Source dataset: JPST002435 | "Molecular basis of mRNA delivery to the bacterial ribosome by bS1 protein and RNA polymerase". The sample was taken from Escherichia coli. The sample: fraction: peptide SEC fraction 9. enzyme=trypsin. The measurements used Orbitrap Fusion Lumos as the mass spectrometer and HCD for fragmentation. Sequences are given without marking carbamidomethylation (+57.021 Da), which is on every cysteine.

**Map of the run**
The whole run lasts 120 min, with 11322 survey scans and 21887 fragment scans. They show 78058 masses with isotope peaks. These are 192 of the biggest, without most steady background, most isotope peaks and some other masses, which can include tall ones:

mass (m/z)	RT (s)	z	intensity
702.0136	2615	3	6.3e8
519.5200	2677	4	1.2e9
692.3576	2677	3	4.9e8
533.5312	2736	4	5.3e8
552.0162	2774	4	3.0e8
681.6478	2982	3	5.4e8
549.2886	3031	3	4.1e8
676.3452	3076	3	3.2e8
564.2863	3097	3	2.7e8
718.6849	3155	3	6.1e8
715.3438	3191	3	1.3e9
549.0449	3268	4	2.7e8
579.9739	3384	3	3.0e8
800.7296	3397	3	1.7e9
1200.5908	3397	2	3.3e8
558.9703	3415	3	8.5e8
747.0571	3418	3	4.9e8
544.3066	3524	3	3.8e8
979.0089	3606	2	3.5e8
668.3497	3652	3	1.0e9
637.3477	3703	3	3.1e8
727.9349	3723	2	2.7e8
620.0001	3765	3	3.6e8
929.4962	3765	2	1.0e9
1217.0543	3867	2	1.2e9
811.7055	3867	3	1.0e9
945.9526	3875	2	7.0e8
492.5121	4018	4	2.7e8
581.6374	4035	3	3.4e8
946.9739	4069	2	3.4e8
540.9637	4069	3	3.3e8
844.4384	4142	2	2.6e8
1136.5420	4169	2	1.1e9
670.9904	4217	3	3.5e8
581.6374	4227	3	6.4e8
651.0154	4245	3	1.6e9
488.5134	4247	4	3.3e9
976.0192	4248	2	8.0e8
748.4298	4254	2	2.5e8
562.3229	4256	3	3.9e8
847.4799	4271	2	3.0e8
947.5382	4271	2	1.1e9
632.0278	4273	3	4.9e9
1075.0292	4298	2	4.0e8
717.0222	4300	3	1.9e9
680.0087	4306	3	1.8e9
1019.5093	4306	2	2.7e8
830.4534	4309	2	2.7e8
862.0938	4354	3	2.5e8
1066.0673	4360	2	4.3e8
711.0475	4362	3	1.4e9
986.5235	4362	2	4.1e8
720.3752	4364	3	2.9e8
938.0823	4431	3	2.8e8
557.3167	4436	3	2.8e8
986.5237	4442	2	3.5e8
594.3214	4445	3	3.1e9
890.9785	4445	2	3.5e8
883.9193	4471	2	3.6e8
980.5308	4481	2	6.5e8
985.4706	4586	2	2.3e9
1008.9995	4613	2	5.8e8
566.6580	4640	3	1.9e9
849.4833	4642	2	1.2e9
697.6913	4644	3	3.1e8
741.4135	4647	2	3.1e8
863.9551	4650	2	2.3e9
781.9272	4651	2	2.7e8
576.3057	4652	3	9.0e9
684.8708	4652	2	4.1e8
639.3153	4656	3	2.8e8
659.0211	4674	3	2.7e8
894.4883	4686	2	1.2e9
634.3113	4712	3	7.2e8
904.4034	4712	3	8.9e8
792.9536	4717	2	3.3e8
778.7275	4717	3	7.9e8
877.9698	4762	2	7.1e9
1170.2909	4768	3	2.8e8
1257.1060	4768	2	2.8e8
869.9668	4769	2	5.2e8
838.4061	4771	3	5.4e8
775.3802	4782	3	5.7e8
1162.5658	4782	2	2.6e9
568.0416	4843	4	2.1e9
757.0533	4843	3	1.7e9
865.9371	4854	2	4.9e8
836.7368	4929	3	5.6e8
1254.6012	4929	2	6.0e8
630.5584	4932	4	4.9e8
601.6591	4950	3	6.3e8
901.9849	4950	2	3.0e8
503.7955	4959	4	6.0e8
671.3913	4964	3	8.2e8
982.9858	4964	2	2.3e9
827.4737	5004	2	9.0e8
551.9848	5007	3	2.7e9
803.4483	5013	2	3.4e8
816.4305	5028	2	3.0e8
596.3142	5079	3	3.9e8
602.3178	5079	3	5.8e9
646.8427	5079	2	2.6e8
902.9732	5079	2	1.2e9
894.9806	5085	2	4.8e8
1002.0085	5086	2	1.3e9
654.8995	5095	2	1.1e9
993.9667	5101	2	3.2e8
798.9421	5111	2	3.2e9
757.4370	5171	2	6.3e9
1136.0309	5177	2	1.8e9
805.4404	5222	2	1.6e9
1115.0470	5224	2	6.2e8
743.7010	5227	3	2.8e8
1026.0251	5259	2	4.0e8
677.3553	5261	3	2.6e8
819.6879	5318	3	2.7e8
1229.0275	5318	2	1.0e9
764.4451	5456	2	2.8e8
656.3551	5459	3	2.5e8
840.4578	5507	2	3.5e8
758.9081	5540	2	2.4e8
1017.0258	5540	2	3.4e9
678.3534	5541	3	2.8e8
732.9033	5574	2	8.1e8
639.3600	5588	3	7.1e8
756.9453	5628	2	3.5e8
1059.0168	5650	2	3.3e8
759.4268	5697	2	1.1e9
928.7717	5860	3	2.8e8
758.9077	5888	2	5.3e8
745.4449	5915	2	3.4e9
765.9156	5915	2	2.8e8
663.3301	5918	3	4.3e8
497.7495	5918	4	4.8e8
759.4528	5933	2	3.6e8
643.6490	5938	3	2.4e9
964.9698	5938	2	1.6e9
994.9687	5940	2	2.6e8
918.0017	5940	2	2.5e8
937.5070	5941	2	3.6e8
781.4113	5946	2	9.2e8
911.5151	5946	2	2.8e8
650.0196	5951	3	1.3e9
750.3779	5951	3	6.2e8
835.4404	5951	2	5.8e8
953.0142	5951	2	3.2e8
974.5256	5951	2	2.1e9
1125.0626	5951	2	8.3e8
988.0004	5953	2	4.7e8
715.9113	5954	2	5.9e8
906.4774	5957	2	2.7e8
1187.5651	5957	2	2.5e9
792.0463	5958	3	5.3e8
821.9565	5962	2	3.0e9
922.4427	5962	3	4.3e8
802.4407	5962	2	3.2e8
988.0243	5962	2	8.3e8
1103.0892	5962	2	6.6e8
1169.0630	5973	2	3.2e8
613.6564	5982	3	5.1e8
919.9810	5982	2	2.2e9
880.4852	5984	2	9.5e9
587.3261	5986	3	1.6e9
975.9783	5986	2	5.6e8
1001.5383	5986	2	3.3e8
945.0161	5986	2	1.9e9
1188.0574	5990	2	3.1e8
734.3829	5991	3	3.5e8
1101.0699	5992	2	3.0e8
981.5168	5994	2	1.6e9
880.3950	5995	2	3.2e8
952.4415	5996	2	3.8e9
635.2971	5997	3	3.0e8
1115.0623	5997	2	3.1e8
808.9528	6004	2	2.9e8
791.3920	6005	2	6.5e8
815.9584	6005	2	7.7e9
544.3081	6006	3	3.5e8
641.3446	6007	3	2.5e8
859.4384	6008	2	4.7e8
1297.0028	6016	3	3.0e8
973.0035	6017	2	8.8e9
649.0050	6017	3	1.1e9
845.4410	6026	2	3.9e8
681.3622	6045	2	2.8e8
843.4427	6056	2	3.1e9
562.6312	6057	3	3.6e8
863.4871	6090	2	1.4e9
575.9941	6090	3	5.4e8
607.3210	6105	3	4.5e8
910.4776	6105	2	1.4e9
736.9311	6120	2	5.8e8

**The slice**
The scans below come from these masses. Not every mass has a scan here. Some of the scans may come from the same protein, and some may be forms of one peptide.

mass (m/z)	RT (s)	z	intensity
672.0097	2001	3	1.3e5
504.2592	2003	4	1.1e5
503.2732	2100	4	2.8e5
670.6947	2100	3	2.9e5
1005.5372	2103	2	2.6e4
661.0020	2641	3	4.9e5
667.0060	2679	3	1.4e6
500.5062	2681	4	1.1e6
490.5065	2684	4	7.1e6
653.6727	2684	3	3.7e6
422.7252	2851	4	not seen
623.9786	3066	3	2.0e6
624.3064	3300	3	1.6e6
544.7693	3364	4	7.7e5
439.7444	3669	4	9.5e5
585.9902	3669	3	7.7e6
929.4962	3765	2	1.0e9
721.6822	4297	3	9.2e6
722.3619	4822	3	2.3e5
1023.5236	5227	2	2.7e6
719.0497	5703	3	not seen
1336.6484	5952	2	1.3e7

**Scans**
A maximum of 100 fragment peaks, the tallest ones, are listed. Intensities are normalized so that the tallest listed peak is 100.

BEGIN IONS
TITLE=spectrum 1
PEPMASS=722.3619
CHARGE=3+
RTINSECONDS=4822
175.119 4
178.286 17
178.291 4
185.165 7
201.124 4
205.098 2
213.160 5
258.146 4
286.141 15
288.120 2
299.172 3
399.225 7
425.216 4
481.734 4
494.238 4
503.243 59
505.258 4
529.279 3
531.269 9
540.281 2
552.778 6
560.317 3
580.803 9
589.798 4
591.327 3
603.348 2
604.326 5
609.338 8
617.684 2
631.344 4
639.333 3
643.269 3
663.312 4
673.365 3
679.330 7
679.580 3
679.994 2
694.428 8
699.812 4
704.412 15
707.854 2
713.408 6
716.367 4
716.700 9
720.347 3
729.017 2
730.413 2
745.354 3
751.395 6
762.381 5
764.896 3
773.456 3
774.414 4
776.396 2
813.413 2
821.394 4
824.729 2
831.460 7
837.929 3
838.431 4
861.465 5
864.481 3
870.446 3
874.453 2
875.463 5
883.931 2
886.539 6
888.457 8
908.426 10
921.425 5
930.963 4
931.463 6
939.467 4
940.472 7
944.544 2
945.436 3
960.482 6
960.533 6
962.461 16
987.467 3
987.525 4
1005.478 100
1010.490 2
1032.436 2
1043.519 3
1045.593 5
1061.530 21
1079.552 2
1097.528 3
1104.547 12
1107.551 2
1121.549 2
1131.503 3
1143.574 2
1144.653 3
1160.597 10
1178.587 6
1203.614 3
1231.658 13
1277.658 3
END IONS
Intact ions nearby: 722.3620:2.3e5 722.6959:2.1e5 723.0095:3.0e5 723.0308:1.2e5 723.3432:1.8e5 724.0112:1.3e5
Fragment assignments: 175.119 (y1), 201.124 (int. IS), 258.146 (a3), 286.141 (b3), 299.172 (int. QAV), 399.225 (b4), 494.238 (y9-H2O 2+), 503.243 (y9 2+), 552.778 (y10 2+), 720.347 (y6), 745.354 (b7-H2O), 821.394 (y7), 883.931 (y16 2+), 908.426 (y8), 931.463 (y17-H2O 2+), 940.472 (y17 2+), 945.436 (b9-NH3), 962.461 (b9), 987.467 (y9-H2O), 1005.478 (y9), 1043.519 (b10-H2O), 1061.530 (b10), 1104.547 (y10), 1143.574 (b11-NH3), 1160.597 (b11), 1203.614 (y11)
Potential peptides:
1. DGIISNYQAVVPSTW[+3.9949]NSGPR	0.35
2. something else	0.65
Protein: Hydrogenase-2 large chain (hybC, P0ACE1), if the peptide is right

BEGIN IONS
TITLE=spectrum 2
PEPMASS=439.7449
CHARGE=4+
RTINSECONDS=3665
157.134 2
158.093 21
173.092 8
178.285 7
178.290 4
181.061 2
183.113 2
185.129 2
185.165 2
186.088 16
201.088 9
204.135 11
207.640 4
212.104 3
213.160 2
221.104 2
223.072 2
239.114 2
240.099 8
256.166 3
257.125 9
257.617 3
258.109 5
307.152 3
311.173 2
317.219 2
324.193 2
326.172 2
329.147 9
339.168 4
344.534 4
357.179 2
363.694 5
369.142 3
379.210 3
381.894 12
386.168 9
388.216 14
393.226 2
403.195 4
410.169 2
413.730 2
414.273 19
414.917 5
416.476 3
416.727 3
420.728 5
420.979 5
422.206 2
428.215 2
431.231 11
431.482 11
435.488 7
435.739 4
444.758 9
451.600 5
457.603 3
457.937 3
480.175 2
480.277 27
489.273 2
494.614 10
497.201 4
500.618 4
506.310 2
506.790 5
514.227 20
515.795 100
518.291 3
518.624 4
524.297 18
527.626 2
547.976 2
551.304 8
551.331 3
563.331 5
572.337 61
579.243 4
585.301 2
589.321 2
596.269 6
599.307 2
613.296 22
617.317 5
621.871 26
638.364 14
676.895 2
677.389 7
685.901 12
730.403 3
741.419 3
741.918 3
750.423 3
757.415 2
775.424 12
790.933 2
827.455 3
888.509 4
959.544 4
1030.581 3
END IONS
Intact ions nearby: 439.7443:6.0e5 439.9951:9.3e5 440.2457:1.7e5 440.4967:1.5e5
Fragment assignments: 157.134 (int. LA-CO), 158.093 (a2), 173.092 (int. AE-CO), 185.129 (int. LA), 185.165 (int. VL-CO), 186.088 (b2), 201.088 (int. AE), 204.135 (y2), 207.640 (y4 2+), 213.160 (int. VL), 239.114 (b3-H2O), 240.099 (b3-NH3), 256.166 (int. LAA), 257.125 (b3), 258.109 (int. EQ), 311.173 (y6-NH3 2+), 317.219 (y3), 329.147 (int. AEQ), 339.168 (int. EQV-H2O), 357.179 (int. EQV), 369.142 (b4-NH3), 379.210 (y7-H2O 2+), 381.894 (y11 3+), 386.168 (b4), 388.216 (y7 2+), 393.226 (int. AALH), 414.273 (y4), 414.917 (y12 3+), 428.215 (int. AEQV), 435.488 (prec-NH3 4+), 435.739 (prec-NH3 4+ 13C), 444.758 (y8 2+), 457.603 (y13 3+), 457.937 (y13 3+ 13C), 480.277 (y9 2+), 497.201 (b5-NH3), 500.618 (y14 3+), 506.790 (y10-H2O 2+), 514.227 (b5), 515.795 (y10 2+), 524.297 (y15 3+), 547.976 (y16 3+), 551.331 (y5), 563.331 (y11-H2O 2+), 572.337 (y11 2+), 585.301 (a6), 596.269 (b6-NH3), 613.296 (b6), 621.871 (y12 2+), 638.364 (y6), 676.895 (y13-H2O 2+), 677.389 (y13-NH3 2+), 685.901 (y13 2+), 741.419 (y14-H2O 2+), 741.918 (y14-H2O 2+ 13C), 750.423 (y14 2+), 757.415 (y7-H2O), 775.424 (y7), 888.509 (y8), 959.544 (y9), 1030.581 (y10)
Potential peptides:
1. NAAEQVLAALHSHPLGK	0.99
Protein: Carbamoyl dehydratase HypE (hypE, P24193)

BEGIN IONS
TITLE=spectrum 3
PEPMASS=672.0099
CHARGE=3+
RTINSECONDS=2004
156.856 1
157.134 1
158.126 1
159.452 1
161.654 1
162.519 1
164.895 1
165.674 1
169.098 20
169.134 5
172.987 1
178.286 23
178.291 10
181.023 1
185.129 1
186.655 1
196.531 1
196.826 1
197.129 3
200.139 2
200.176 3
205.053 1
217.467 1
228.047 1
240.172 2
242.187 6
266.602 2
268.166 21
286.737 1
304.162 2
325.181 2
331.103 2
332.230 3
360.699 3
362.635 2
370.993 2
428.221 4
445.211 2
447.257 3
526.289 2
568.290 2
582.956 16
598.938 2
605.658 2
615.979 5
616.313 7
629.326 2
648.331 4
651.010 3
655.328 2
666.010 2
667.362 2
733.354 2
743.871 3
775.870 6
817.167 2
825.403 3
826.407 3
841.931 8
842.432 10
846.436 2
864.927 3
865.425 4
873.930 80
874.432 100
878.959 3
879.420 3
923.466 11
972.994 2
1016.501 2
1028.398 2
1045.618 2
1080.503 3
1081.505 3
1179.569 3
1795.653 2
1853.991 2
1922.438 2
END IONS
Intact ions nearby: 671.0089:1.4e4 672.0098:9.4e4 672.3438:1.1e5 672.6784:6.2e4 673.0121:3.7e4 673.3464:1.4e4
Fragment assignments: 169.098 (b2), 240.172 (a3), 268.166 (b3), 332.230 (y3), 447.257 (y4), 568.290 (int. PVYAH), 582.956 (y16 3+), 615.979 (y17 3+), 616.313 (y17 3+ 13C), 648.331 (y18 3+), 666.010 (prec-H2O 3+), 667.362 (int. PVYAHV), 733.354 (y7), 743.871 (y14-CH4SO 2+), 775.870 (y14 2+), 825.403 (y15 2+), 841.931 (y16-CH4SO 2+), 842.432 (y16-CH4SO 2+ 13C), 846.436 (y8), 864.927 (y16-H2O 2+), 865.425 (y16-NH3 2+), 873.930 (y16 2+), 874.432 (y16 2+ 13C), 923.466 (y17 2+), 1016.501 (y10-CH4SO), 1080.503 (y10), 1081.505 (y10 13C), 1179.569 (y11)
Potential peptides:
1. APVPVYAHVSM[+15.9949]INGDDGKK	0.99
Protein: Glutamate--tRNA ligase (gltX, Q8XBN2)

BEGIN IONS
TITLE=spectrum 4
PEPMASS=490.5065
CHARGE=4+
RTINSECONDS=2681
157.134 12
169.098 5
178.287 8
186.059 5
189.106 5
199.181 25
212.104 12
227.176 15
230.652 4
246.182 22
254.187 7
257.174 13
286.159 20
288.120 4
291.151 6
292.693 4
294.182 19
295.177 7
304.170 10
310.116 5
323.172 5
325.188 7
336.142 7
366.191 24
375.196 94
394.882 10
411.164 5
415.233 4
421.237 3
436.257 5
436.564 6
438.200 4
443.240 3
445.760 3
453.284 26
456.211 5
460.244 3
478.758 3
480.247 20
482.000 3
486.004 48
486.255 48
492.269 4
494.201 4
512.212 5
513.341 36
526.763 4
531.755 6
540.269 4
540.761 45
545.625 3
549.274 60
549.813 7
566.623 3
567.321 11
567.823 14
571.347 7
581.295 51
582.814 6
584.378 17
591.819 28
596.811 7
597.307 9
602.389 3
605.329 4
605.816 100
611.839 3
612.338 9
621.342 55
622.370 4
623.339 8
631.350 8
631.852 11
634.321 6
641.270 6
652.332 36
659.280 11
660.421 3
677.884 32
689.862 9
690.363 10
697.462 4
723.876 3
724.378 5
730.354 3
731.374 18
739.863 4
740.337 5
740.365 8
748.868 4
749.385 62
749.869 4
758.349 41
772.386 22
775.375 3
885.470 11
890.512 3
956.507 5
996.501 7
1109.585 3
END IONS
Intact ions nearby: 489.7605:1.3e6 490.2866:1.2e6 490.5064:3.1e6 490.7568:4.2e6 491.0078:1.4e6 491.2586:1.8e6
Fragment assignments: 169.098 (int. PA), 212.104 (int. PN), 288.120 (int. TGE), 291.151 (y5 2+), 294.182 (y2), 310.116 (b3), 325.188 (int. PNI), 366.191 (y7-H2O 2+), 375.196 (y7 2+), 411.164 (b4), 436.564 (b12 3+), 453.284 (int. KPNI), 456.211 (int. PATGE), 460.244 (b13 3+), 480.247 (y4), 486.004 (prec-H2O 4+), 486.255 (prec-NH3 4+), 494.201 (b5-H2O), 512.212 (b5), 540.269 (b10-H2O 2+), 540.761 (b10-NH3 2+), 549.274 (b10 2+), 581.295 (y5), 596.811 (b11-H2O 2+), 597.307 (b11-NH3 2+), 605.816 (b11 2+), 634.321 (y6-H2O), 641.270 (b6-H2O), 652.332 (y6), 659.280 (b6), 689.862 (b13 2+), 690.363 (b13 2+ 13C), 730.354 (a7), 731.374 (y7-H2O), 740.337 (b7-H2O), 749.385 (y7), 758.349 (b7), 885.470 (y16-NH3 2+)
Potential peptides:
1. GDHTTFVKPNIPATGEFK	0.99
Protein: Hydrogenase-2 large chain (hybC, P0ACE1)

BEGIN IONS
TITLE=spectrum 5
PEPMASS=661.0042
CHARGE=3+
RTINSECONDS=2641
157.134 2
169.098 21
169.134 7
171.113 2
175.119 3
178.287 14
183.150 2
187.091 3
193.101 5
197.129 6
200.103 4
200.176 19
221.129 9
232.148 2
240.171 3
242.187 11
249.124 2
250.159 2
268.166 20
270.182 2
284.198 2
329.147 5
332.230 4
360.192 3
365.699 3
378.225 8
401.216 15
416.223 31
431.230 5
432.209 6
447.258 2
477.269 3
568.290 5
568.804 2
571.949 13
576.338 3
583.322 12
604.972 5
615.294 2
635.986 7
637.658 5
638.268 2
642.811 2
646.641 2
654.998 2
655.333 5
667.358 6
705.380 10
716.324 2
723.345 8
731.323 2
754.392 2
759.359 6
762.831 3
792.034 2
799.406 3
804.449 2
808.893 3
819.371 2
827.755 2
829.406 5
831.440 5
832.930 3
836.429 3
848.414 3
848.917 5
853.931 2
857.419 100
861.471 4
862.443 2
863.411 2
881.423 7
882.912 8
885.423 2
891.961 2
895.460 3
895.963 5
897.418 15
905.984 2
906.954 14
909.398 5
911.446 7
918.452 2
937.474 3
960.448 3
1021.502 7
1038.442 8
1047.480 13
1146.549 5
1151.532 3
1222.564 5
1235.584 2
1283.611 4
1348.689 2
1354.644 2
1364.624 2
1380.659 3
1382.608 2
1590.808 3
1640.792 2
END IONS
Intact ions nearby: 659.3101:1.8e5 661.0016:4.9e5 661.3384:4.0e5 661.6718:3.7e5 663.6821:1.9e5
Compared with scan 3, this peptide measures about 33.02 Da lighter. The peaks in common include scan 3's b2, b3, y3 and y4. Moved by the same mass, divided by the ion's charge: that scan's y10 to 1047.480, y11 to 1146.549, y14 2+ to 759.359, y15 2+ to 808.893, y16 2+ to 857.419.
Fragment assignments: 169.098 (b2), 240.171 (a3), 268.166 (b3), 332.230 (y3), 360.192 (int. PVY), 431.230 (int. PVYA), 447.258 (y4), 568.290 (int. PVYAH), 571.949 (y16 3+), 604.972 (y17 3+), 654.998 (prec-H2O 3+), 667.358 (int. PVYAHV), 716.324 (y7), 759.359 (y14 2+), 808.893 (y15 2+), 829.406 (y8), 848.414 (y16-H2O 2+), 848.917 (y16-H2O 2+ 13C), 857.419 (y16 2+), 906.954 (y17 2+), 960.448 (y9), 1047.480 (y10), 1146.549 (y11), 1283.611 (y12), 1354.644 (y13)
Potential peptides:
1. APVPVYAHVSMIN[-17.0265]GDDGKK	0.70
2. something else	0.30
Protein: Glutamate--tRNA ligase (gltX, Q8XBN2), if the peptide is right

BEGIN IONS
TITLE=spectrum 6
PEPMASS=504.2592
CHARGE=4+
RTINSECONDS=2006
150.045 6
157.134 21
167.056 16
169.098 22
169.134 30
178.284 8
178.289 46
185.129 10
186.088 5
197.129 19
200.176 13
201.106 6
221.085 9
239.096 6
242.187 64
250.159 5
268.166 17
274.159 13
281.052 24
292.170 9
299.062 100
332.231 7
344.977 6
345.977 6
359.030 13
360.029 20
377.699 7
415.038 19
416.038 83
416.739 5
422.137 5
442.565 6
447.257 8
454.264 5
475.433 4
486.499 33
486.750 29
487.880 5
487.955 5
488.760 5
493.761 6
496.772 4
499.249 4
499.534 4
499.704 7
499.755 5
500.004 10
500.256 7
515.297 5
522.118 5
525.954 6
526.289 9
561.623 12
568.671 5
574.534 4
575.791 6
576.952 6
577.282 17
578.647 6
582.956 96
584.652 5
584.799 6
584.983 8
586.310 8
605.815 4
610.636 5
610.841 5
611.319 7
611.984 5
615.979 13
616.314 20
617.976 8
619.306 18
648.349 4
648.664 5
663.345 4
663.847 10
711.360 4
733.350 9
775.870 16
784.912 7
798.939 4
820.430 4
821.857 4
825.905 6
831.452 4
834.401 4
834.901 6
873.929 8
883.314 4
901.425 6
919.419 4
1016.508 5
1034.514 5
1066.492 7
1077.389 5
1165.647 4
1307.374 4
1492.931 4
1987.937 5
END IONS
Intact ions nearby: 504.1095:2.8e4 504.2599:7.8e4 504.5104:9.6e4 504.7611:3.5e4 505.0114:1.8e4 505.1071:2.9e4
Same neutral mass as scan 3, at another charge and at about the same time. Shared peaks include scan 3's b3, y3, y4, y7, y14 2+, y16 2+, y16 3+ and y17 3+.
Fragment assignments: 169.098 (b2), 268.166 (b3), 332.231 (y3), 447.257 (y4), 486.499 (y18 4+), 486.750 (y18 4+ 13C), 499.755 (prec-H2O 4+), 500.004 (prec-NH3 4+), 500.256 (prec-NH3 4+ 13C), 575.791 (b11-H2O 2+), 582.956 (y16 3+), 584.799 (b11 2+), 615.979 (y17 3+), 616.314 (y17 3+ 13C), 619.306 (y6), 733.350 (y7), 775.870 (y14 2+), 873.929 (y16 2+), 1016.508 (y10-CH4SO)
Potential peptides:
1. APVPVYAHVSM[+15.9949]INGDDGKK	0.90
Protein: Glutamate--tRNA ligase (gltX, Q8XBN2)

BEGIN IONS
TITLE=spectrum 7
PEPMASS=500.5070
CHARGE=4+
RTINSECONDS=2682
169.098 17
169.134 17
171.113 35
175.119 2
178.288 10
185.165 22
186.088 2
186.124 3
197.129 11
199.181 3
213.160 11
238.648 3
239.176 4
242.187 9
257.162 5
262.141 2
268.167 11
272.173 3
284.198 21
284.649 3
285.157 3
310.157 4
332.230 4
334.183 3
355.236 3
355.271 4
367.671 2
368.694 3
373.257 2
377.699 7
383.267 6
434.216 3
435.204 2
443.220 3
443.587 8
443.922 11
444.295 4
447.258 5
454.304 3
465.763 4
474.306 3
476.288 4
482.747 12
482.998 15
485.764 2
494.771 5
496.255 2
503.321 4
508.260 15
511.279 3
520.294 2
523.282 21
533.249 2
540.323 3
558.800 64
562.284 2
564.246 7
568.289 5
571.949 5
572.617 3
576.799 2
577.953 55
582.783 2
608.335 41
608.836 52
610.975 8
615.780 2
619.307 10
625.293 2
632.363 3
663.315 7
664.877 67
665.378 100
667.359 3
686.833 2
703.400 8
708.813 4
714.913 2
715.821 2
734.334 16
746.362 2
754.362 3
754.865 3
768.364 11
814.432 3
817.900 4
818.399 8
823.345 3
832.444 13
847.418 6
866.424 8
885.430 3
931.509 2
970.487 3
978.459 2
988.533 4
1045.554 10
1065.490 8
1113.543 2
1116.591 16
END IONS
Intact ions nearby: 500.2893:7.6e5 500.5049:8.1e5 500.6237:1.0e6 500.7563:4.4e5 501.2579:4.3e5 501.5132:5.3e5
Against scan 6, the neutral mass is about 15.01 Da lighter. The peaks in common include that scan's b2, b3, y3, y4 and y6. Shifted by that mass, divided by the ion's charge: scan 6's y14 2+ to 768.364, y16 2+ to 866.424, y16 3+ to 577.953, y17 3+ to 610.975, y18 4+ to 482.747.
Fragment assignments: 169.098 (b2), 268.167 (b3), 310.157 (y6 2+), 332.230 (y3), 367.671 (y7 2+), 447.258 (y4), 482.747 (y18 4+), 482.998 (y18 4+ 13C), 496.255 (prec-NH3 4+), 511.279 (b10 2+), 533.249 (y10 2+), 562.284 (y5), 576.799 (b11 2+), 577.953 (y16 3+), 582.783 (y11 2+), 610.975 (y17 3+), 619.307 (y6), 686.833 (y13 2+), 734.334 (y7), 768.364 (y14 2+), 817.900 (y15 2+), 818.399 (y15 2+ 13C), 847.418 (y8), 866.424 (y16 2+), 978.459 (y9), 1065.490 (y10)
Potential peptides:
1. APVPVYAHVSMIN[+0.9840]GDDGKK	0.99
Protein: Glutamate--tRNA ligase (gltX, Q8XBN2)

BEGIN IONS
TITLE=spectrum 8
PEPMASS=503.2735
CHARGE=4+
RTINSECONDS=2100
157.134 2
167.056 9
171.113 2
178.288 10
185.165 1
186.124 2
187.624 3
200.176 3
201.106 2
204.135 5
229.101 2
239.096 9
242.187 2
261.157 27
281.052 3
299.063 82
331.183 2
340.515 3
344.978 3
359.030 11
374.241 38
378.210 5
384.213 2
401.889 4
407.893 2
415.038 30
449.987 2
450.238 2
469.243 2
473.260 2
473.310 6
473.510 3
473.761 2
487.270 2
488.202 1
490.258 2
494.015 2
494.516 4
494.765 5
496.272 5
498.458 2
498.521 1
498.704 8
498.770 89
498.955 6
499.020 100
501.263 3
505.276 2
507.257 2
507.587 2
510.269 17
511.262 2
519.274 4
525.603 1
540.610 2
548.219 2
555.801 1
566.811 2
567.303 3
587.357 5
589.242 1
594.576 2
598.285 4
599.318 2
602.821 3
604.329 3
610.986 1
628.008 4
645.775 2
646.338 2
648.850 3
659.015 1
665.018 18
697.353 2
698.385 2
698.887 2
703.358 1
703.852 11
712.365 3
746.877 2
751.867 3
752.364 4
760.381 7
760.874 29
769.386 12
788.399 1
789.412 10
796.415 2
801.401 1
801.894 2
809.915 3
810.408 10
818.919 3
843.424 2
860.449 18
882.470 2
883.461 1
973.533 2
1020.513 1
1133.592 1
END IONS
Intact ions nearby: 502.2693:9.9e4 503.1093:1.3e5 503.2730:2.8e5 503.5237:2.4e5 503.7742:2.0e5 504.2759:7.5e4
Fragment assignments: 171.113 (int. LG), 186.124 (y2-H2O), 187.624 (y4 2+), 204.135 (y2), 261.157 (y3), 374.241 (y4), 384.213 (b11 3+), 407.893 (b12 3+), 469.243 (b5-NH3), 473.310 (y5), 487.270 (y10 2+), 498.770 (prec-H2O 4+), 499.020 (prec-NH3 4+), 510.269 (b10-H2O 2+), 519.274 (b10 2+), 555.801 (y11 2+), 566.811 (b11-H2O 2+), 567.303 (b11-NH3 2+), 587.357 (y6), 598.285 (b6-NH3), 599.318 (y12 2+), 602.821 (b12-NH3 2+), 604.329 (y18 3+), 628.008 (y19 3+), 646.338 (b13-NH3 2+), 648.850 (y13 2+), 697.353 (b7-NH3), 698.385 (y14 2+), 698.887 (y14 2+ 13C), 703.358 (b14-H2O 2+), 703.852 (b14-NH3 2+), 712.365 (b14 2+), 760.381 (b15-H2O 2+), 760.874 (b15-NH3 2+), 769.386 (b15 2+), 789.412 (y8), 796.415 (b8-NH3), 809.915 (b16-H2O 2+), 810.408 (b16-NH3 2+), 818.919 (b16 2+), 843.424 (y9-NH3), 860.449 (y9), 882.470 (b9-H2O), 883.461 (b9-NH3), 973.533 (y10), 1020.513 (b10-NH3), 1133.592 (b11-NH3)
Potential peptides:
1. QATKGEVVSHIASDNVLGGK	0.99
Protein: Ribose import binding protein RbsB (rbsB, P02925)

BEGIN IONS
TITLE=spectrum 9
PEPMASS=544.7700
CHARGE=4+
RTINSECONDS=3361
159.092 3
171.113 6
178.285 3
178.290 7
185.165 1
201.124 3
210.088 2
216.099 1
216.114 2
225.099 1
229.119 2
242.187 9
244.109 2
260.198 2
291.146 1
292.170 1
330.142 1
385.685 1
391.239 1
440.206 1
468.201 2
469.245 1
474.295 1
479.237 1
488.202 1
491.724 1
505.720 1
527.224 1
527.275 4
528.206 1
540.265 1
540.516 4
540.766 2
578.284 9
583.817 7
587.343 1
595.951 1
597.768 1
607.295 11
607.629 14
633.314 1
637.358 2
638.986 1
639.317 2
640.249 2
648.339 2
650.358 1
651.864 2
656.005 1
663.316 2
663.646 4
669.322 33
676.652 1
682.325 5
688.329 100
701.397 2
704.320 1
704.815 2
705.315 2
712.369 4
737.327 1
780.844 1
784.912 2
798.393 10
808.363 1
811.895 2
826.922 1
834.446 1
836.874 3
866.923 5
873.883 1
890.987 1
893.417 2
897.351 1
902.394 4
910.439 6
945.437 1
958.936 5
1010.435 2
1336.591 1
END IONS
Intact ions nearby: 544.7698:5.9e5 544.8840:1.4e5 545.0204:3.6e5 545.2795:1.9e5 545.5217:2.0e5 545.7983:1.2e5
Fragment assignments: 159.092 (imm W), 171.113 (b2), 216.114 (int. GW-CO), 225.099 (int. SH), 242.187 (y2-H2O), 244.109 (int. GW), 260.198 (y2), 291.146 (b5 2+), 391.239 (y3), 468.201 (int. GWSH), 505.720 (b9 2+), 527.275 (y8 2+), 540.265 (prec-H2O 4+), 540.516 (prec-NH3 4+), 540.766 (prec-NH3 4+ 13C), 578.284 (y14 3+), 583.817 (y9 2+), 595.951 (b15 3+), 607.295 (y15 3+), 607.629 (y15 3+ 13C), 648.339 (y10 2+), 669.322 (y16 3+), 688.329 (y17 3+), 712.369 (y11 2+), 798.393 (y13 2+), 866.923 (y14 2+), 893.417 (b15 2+), 910.439 (y15 2+), 958.936 (b16 2+), 1010.435 (b9)
Potential peptides:
1. LGWSHGDQEIFTREEMIK	0.99
Protein: Glutamate--tRNA ligase (gltX, Q8XBN2)

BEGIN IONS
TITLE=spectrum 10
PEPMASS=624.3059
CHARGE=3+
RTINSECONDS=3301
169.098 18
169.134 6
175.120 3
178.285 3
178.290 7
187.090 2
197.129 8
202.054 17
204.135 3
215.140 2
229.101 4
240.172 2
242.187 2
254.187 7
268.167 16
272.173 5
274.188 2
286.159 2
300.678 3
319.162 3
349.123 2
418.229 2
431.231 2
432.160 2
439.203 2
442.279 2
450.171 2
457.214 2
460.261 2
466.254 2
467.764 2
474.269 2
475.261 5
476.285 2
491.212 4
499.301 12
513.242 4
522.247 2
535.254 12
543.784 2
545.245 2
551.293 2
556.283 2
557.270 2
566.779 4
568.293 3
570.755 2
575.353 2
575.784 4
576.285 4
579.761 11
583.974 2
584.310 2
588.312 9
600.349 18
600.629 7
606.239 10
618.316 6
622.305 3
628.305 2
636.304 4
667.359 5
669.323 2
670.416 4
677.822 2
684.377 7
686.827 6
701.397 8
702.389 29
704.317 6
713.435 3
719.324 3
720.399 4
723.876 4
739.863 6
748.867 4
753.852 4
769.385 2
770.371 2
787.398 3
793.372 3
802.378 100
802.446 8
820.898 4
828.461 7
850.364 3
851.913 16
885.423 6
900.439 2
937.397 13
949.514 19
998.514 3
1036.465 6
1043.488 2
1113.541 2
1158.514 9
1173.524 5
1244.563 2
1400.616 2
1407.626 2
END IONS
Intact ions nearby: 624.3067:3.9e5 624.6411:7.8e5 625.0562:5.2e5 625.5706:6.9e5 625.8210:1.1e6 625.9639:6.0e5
Against scan 7, this peptide measures about 128.10 Da lighter. Shared peaks include that scan's b2 and b3. Shifted by that mass: that scan's y4 to 319.162 (y3 here), y6 to 491.212 (y5 here), y7 to 606.239 (y6 here), y8 to 719.324 (y7 here), y9 to 850.364 (y8 here).
Fragment assignments: 169.098 (b2), 204.135 (y2), 240.172 (a3), 268.167 (b3), 319.162 (y3), 418.229 (b8 2+), 431.231 (int. PVYA), 467.764 (b9 2+), 491.212 (y5), 535.254 (y15 3+), 568.293 (int. PVYAH), 600.629 (y17 3+), 606.239 (y6), 667.359 (int. PVYAHV), 704.317 (y13 2+), 719.324 (y7), 753.852 (y14 2+), 793.372 (y15-H2O 2+), 802.378 (y15 2+), 850.364 (y8), 851.913 (y16 2+), 900.439 (y17 2+), 937.397 (y9), 1036.465 (y10), 1173.524 (y11), 1244.563 (y12), 1407.626 (y13)
Potential peptides:
1. APVPVYAHVSMIN[+0.9840]GDDGK	0.99
Protein: Glutamate--tRNA ligase (gltX, Q8XBN2)

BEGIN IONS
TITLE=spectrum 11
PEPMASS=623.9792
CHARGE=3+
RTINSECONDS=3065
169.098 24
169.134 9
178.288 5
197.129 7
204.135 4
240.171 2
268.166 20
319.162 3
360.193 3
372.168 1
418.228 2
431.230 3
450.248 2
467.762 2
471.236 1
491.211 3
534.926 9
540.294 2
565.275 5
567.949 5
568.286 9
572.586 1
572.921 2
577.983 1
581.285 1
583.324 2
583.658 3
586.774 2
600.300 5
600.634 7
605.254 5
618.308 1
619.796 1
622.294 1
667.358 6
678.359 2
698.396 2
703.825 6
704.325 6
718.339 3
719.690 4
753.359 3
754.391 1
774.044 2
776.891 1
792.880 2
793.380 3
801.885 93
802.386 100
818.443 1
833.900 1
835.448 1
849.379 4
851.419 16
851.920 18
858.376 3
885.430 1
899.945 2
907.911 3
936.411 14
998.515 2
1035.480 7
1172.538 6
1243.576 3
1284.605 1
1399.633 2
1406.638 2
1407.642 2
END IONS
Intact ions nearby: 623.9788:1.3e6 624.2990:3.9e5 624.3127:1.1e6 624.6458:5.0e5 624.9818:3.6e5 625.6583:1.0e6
Against scan 10, this peptide measures about 0.98 Da lighter. Shared peaks include scan 10's b2, b3, b8 2+, b9 2+, y2, y3 and y5. Moved by the same mass: scan 10's y6 to 605.254, y7 to 718.339, y8 to 849.379, y9 to 936.411, y10 to 1035.480.
Fragment assignments: 169.098 (b2), 169.134 (int. PV-CO), 197.129 (int. PV), 204.135 (y2), 240.171 (a3), 268.166 (b3), 319.162 (y3), 360.193 (int. PVY), 372.168 (int. YAH), 418.228 (b8 2+), 431.230 (int. PVYA), 467.762 (b9 2+), 471.236 (int. VYAH), 491.211 (y5), 534.926 (y15 3+), 567.949 (y16 3+), 568.286 (int. PVYAH), 586.774 (y11 2+), 600.300 (y17 3+), 600.634 (y17 3+ 13C), 605.254 (y6), 618.308 (prec-NH3 3+), 622.294 (y12 2+), 667.358 (int. PVYAHV), 698.396 (b7), 703.825 (y13 2+), 704.325 (y13 2+ 13C), 718.339 (y7), 753.359 (y14 2+), 792.880 (y15-H2O 2+), 793.380 (y15-H2O 2+ 13C), 801.885 (y15 2+), 802.386 (y15 2+ 13C), 833.900 (b16 2+), 835.448 (b8), 849.379 (y8), 851.419 (y16 2+), 851.920 (y16 2+ 13C), 899.945 (y17 2+), 936.411 (y9), 1035.480 (y10), 1172.538 (y11), 1243.576 (y12), 1406.638 (y13), 1407.642 (y13 13C)
Potential peptides:
1. APVPVYAHVSMINGDDGK	0.99
Protein: Glutamate--tRNA ligase (gltX, Q8XBN2)

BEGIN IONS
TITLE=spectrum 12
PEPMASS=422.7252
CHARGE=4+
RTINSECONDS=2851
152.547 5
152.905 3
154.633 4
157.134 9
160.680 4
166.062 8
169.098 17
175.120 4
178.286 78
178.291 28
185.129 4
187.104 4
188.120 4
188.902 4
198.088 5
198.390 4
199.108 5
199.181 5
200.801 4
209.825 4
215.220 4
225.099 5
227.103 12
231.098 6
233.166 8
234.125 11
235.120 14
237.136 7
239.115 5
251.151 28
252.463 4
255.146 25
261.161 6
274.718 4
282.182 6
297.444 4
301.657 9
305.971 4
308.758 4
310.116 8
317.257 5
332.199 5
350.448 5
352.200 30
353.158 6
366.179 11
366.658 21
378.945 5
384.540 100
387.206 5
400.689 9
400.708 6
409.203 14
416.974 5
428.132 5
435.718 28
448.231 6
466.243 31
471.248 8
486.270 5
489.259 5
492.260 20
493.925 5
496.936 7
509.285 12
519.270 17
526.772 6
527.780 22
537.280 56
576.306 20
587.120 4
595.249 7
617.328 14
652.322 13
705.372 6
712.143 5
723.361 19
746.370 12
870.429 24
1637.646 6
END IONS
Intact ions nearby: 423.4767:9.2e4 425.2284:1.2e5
Fragment assignments: 157.134 (int. AL-CO), 169.098 (int. AP), 185.129 (int. AL), 233.166 (int. LF-CO), 235.120 (int. HP), 237.136 (y2-H2O), 239.115 (int. HT), 251.151 (b2), 255.146 (y2), 261.161 (int. LF), 282.182 (int. PAL), 332.199 (int. ALF), 352.200 (b3), 353.158 (int. HTGG), 384.540 (y10 3+), 435.718 (y7 2+), 448.231 (b5-H2O), 466.243 (b5), 471.248 (y4-H2O), 489.259 (y4), 492.260 (y8 2+), 509.285 (a6), 519.270 (b6-H2O), 527.780 (y9 2+), 537.280 (b6), 576.306 (y10 2+), 652.322 (y5), 705.372 (b8), 723.361 (y6), 870.429 (y7)
Potential peptides:
1. IHTGGAPALFAYHPHV	0.99
Protein: D-cysteine desulfhydrase (dcyD, Q8XBC7)

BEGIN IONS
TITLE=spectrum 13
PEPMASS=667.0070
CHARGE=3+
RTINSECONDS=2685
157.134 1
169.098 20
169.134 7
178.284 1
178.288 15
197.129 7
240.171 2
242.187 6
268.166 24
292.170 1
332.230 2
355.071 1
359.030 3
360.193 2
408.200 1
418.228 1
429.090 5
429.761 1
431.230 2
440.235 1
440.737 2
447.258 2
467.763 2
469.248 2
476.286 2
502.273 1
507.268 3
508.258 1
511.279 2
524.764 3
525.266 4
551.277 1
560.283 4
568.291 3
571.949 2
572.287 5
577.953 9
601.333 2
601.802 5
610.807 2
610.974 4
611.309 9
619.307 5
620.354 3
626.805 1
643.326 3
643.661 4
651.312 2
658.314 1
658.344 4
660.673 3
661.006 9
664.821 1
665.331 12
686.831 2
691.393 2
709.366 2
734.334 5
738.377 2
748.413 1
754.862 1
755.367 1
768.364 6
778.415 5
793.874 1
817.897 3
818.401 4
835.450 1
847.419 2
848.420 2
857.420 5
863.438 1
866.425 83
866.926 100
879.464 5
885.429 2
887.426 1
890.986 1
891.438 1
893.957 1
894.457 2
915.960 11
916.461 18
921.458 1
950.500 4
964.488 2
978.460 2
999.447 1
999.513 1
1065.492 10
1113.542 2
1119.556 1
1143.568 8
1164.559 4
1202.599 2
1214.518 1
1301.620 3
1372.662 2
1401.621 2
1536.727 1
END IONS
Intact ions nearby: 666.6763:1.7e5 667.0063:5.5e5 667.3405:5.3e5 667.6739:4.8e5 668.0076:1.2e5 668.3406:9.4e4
The same neutral mass as scan 7, at another charge and at about the same time. Recurring here: that scan's y9, y10, y13 2+, y14 2+, y15 2+, y16 2+, y16 3+ and y17 3+.
Fragment assignments: 169.098 (b2), 240.171 (a3), 268.166 (b3), 332.230 (y3), 360.193 (int. PVY), 418.228 (b8 2+), 431.230 (int. PVYA), 447.258 (y4), 467.763 (b9 2+), 502.273 (b10-H2O 2+), 511.279 (b10 2+), 568.291 (int. PVYAH), 577.953 (y16 3+), 610.974 (y17 3+), 619.307 (y6), 643.326 (y18 3+), 643.661 (y18 3+ 13C), 651.312 (y12 2+), 661.006 (prec-H2O 3+), 686.831 (y13 2+), 734.334 (y7), 768.364 (y14 2+), 817.897 (y15 2+), 818.401 (y15 2+ 13C), 835.450 (b8), 847.419 (y8), 857.420 (y16-H2O 2+), 866.425 (y16 2+), 866.926 (y16 2+ 13C), 915.960 (y17 2+), 916.461 (y17 2+ 13C), 964.488 (y18 2+), 978.460 (y9), 1065.492 (y10), 1164.559 (y11), 1301.620 (y12), 1372.662 (y13)
Potential peptides:
1. APVPVYAHVSMIN[+0.9840]GDDGKK	0.99
Protein: Glutamate--tRNA ligase (gltX, Q8XBN2)

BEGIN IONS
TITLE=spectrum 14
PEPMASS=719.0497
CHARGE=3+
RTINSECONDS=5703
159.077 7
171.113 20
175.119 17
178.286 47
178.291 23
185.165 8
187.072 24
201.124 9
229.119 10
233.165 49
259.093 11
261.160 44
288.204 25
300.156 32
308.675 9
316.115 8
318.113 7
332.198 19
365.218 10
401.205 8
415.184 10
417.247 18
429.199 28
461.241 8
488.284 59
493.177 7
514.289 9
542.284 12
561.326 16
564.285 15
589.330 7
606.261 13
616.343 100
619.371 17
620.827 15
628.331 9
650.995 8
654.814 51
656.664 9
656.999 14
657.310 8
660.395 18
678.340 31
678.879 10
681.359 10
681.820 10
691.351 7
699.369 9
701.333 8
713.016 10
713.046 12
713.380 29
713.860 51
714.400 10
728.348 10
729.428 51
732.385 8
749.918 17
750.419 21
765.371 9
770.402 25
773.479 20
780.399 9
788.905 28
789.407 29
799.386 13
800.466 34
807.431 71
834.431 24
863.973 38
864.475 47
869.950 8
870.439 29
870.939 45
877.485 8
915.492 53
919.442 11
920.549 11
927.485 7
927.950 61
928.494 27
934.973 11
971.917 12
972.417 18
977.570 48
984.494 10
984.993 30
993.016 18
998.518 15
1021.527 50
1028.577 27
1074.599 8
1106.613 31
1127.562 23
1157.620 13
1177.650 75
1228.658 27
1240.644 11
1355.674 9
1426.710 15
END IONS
Fragment assignments: 159.077 (int. GE-CO), 171.113 (b2), 175.119 (y1), 187.072 (int. GE), 201.124 (int. LD-CO), 229.119 (int. LD), 259.093 (int. EE), 288.204 (y2), 300.156 (b3), 308.675 (y5 2+), 316.115 (int. GEE), 365.218 (y6 2+), 401.205 (a4), 417.247 (y3), 429.199 (b4), 488.284 (y4), 514.289 (a5), 542.284 (b5), 564.285 (b11 2+), 616.343 (y5), 620.827 (b12 2+), 657.310 (b6), 678.340 (b13 2+), 678.879 (y12 2+), 713.046 (prec-H2O 3+), 713.380 (prec-NH3 3+), 713.860 (b14 2+), 714.400 (y13 2+), 728.348 (b7), 729.428 (y6), 749.918 (y14 2+), 750.419 (y14 2+ 13C), 770.402 (b15 2+), 799.386 (b8), 800.466 (y7), 807.431 (y15 2+), 834.431 (b16 2+), 863.973 (y16 2+), 864.475 (y16 2+ 13C), 869.950 (b17 2+), 915.492 (y8), 927.485 (b9), 928.494 (y17 2+), 984.494 (y18-NH3 2+), 993.016 (y18 2+), 998.518 (b10), 1021.527 (y19 2+), 1028.577 (y9), 1127.562 (b11), 1157.620 (y10), 1228.658 (y11), 1240.644 (b12), 1355.674 (b13), 1426.710 (b14)
Potential peptides:
1. LGEELDAAKAELDALQAEIR	0.99
Protein: Serine--tRNA ligase (serS, P0A8L3)

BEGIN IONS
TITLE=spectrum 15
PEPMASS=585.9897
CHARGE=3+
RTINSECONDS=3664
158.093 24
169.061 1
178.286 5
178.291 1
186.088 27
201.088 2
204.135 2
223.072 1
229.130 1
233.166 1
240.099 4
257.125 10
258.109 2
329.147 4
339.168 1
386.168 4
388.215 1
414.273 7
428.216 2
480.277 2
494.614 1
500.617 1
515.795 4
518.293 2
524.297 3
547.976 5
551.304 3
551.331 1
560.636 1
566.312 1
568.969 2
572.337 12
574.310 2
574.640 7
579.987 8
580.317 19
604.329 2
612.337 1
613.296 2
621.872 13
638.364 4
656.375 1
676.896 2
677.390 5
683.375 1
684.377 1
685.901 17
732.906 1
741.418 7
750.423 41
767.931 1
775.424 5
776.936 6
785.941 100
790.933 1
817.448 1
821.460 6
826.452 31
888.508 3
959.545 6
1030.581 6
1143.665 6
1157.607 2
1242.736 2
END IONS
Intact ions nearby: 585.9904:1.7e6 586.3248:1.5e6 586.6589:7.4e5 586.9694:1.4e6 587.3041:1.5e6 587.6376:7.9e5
The same neutral mass as scan 2, in a different charge state and at about the same time. The peaks in common include that scan's y10 2+, y11 2+, y12 2+, y13 2+, y14 2+, y14 3+, y15 3+ and y16 3+.
Fragment assignments: 158.093 (a2), 169.061 (b2-NH3), 186.088 (b2), 201.088 (int. AE), 204.135 (y2), 229.130 (a3), 240.099 (b3-NH3), 257.125 (b3), 258.109 (int. EQ), 329.147 (int. AEQ), 386.168 (b4), 388.215 (y7 2+), 414.273 (y4), 428.216 (int. AEQV), 480.277 (y9 2+), 500.617 (y14 3+), 515.795 (y10 2+), 524.297 (y15 3+), 547.976 (y16 3+), 551.331 (y5), 572.337 (y11 2+), 579.987 (prec-H2O 3+), 580.317 (prec-NH3 3+), 613.296 (b6), 621.872 (y12 2+), 638.364 (y6), 676.896 (y13-H2O 2+), 677.390 (y13-NH3 2+), 685.901 (y13 2+), 741.418 (y14-H2O 2+), 750.423 (y14 2+), 775.424 (y7), 776.936 (y15-H2O 2+), 785.941 (y15 2+), 821.460 (y16 2+), 888.508 (y8), 959.545 (y9), 1030.581 (y10), 1143.665 (y11), 1242.736 (y12)
Potential peptides:
1. NAAEQVLAALHSHPLGK	0.99
Protein: Carbamoyl dehydratase HypE (hypE, P24193)

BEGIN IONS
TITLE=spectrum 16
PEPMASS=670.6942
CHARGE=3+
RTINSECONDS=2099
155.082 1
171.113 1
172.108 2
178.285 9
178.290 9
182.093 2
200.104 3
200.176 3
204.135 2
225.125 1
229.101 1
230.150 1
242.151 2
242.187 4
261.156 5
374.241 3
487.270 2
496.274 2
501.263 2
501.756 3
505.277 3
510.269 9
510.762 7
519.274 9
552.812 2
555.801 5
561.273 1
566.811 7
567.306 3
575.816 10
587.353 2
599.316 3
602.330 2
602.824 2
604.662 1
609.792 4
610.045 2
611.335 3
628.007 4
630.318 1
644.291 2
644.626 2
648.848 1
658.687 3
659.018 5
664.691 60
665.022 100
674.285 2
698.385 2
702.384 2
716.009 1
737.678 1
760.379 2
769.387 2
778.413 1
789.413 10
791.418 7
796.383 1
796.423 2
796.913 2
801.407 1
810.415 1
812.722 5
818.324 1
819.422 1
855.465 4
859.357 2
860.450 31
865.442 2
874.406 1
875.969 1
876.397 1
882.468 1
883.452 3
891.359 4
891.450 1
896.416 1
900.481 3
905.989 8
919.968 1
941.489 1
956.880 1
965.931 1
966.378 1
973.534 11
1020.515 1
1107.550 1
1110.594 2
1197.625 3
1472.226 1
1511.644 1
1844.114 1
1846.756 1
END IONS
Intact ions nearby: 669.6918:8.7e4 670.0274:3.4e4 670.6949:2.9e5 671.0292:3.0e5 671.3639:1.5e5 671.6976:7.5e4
The same neutral mass as scan 8, at another charge and at about the same time. Shared peaks include that scan's y9, y10, y10 2+, y11 2+, y12 2+, y13 2+, y14 2+ and y19 3+.
Fragment assignments: 171.113 (int. LG), 172.108 (a2), 182.093 (b2-H2O), 200.104 (b2), 204.135 (y2), 230.150 (int. TK), 261.156 (y3), 374.241 (y4), 487.270 (y10 2+), 510.269 (b10-H2O 2+), 510.762 (b10-NH3 2+), 519.274 (b10 2+), 555.801 (y11 2+), 566.811 (b11-H2O 2+), 567.306 (b11-NH3 2+), 575.816 (b11 2+), 587.353 (y6), 599.316 (y12 2+), 602.330 (b12-H2O 2+), 602.824 (b12-NH3 2+), 611.335 (b12 2+), 628.007 (y19 3+), 648.848 (y13 2+), 664.691 (prec-H2O 3+), 665.022 (prec-NH3 3+), 698.385 (y14 2+), 702.384 (y7), 760.379 (b15-H2O 2+), 769.387 (b15 2+), 789.413 (y8), 791.418 (y16 2+), 796.423 (b8-NH3), 810.415 (b16-NH3 2+), 855.465 (y17 2+), 860.450 (y9), 882.468 (b9-H2O), 883.452 (b9-NH3), 900.481 (b9), 905.989 (y18 2+), 973.534 (y10), 1020.515 (b10-NH3), 1110.594 (y11), 1197.625 (y12)
Potential peptides:
1. QATKGEVVSHIASDNVLGGK	0.99
Protein: Ribose import binding protein RbsB (rbsB, P02925)

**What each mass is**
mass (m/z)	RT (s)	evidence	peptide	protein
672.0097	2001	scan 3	APVPVYAHVSM[+15.9949]INGDDGKK	gltX
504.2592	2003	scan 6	APVPVYAHVSM[+15.9949]INGDDGKK	gltX
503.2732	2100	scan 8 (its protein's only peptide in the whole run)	QATKGEVVSHIASDNVLGGK	rbsB (rests on one peptide)
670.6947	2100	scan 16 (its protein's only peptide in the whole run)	QATKGEVVSHIASDNVLGGK	rbsB (rests on one peptide)
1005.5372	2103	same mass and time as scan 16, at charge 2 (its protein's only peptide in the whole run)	QATKGEVVSHIASDNVLGGK	rbsB (rests on one peptide)
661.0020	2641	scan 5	APVPVYAHVSMIN[-17.0265]GDDGKK (uncertain)	gltX, if the peptide is right
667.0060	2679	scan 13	APVPVYAHVSMIN[+0.9840]GDDGKK	gltX
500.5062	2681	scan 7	APVPVYAHVSMIN[+0.9840]GDDGKK	gltX
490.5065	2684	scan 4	GDHTTFVKPNIPATGEFK	hybC
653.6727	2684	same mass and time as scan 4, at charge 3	GDHTTFVKPNIPATGEFK	hybC
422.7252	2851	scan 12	IHTGGAPALFAYHPHV	dcyD
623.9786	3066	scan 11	APVPVYAHVSMINGDDGK	gltX
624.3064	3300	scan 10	APVPVYAHVSMIN[+0.9840]GDDGK	gltX
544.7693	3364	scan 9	LGWSHGDQEIFTREEMIK	gltX
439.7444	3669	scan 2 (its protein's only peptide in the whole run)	NAAEQVLAALHSHPLGK	hypE (rests on one peptide)
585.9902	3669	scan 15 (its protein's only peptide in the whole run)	NAAEQVLAALHSHPLGK	hypE (rests on one peptide)
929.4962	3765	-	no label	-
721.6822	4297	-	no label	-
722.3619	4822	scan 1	DGIISNYQAVVPSTW[+3.9949]NSGPR (only a guess)	hybC, if the peptide is right
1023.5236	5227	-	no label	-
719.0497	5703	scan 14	LGEELDAAKAELDALQAEIR	serS
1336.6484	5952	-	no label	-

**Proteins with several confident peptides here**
- Scans 3, 6, 7, 9, 10, 11 and 13: 3 peptides of Glutamate--tRNA ligase (gltX, Q8XBN2). These scans cover residues 219-237 and 267-284 of its 471 residues. Scan 5 may belong here too.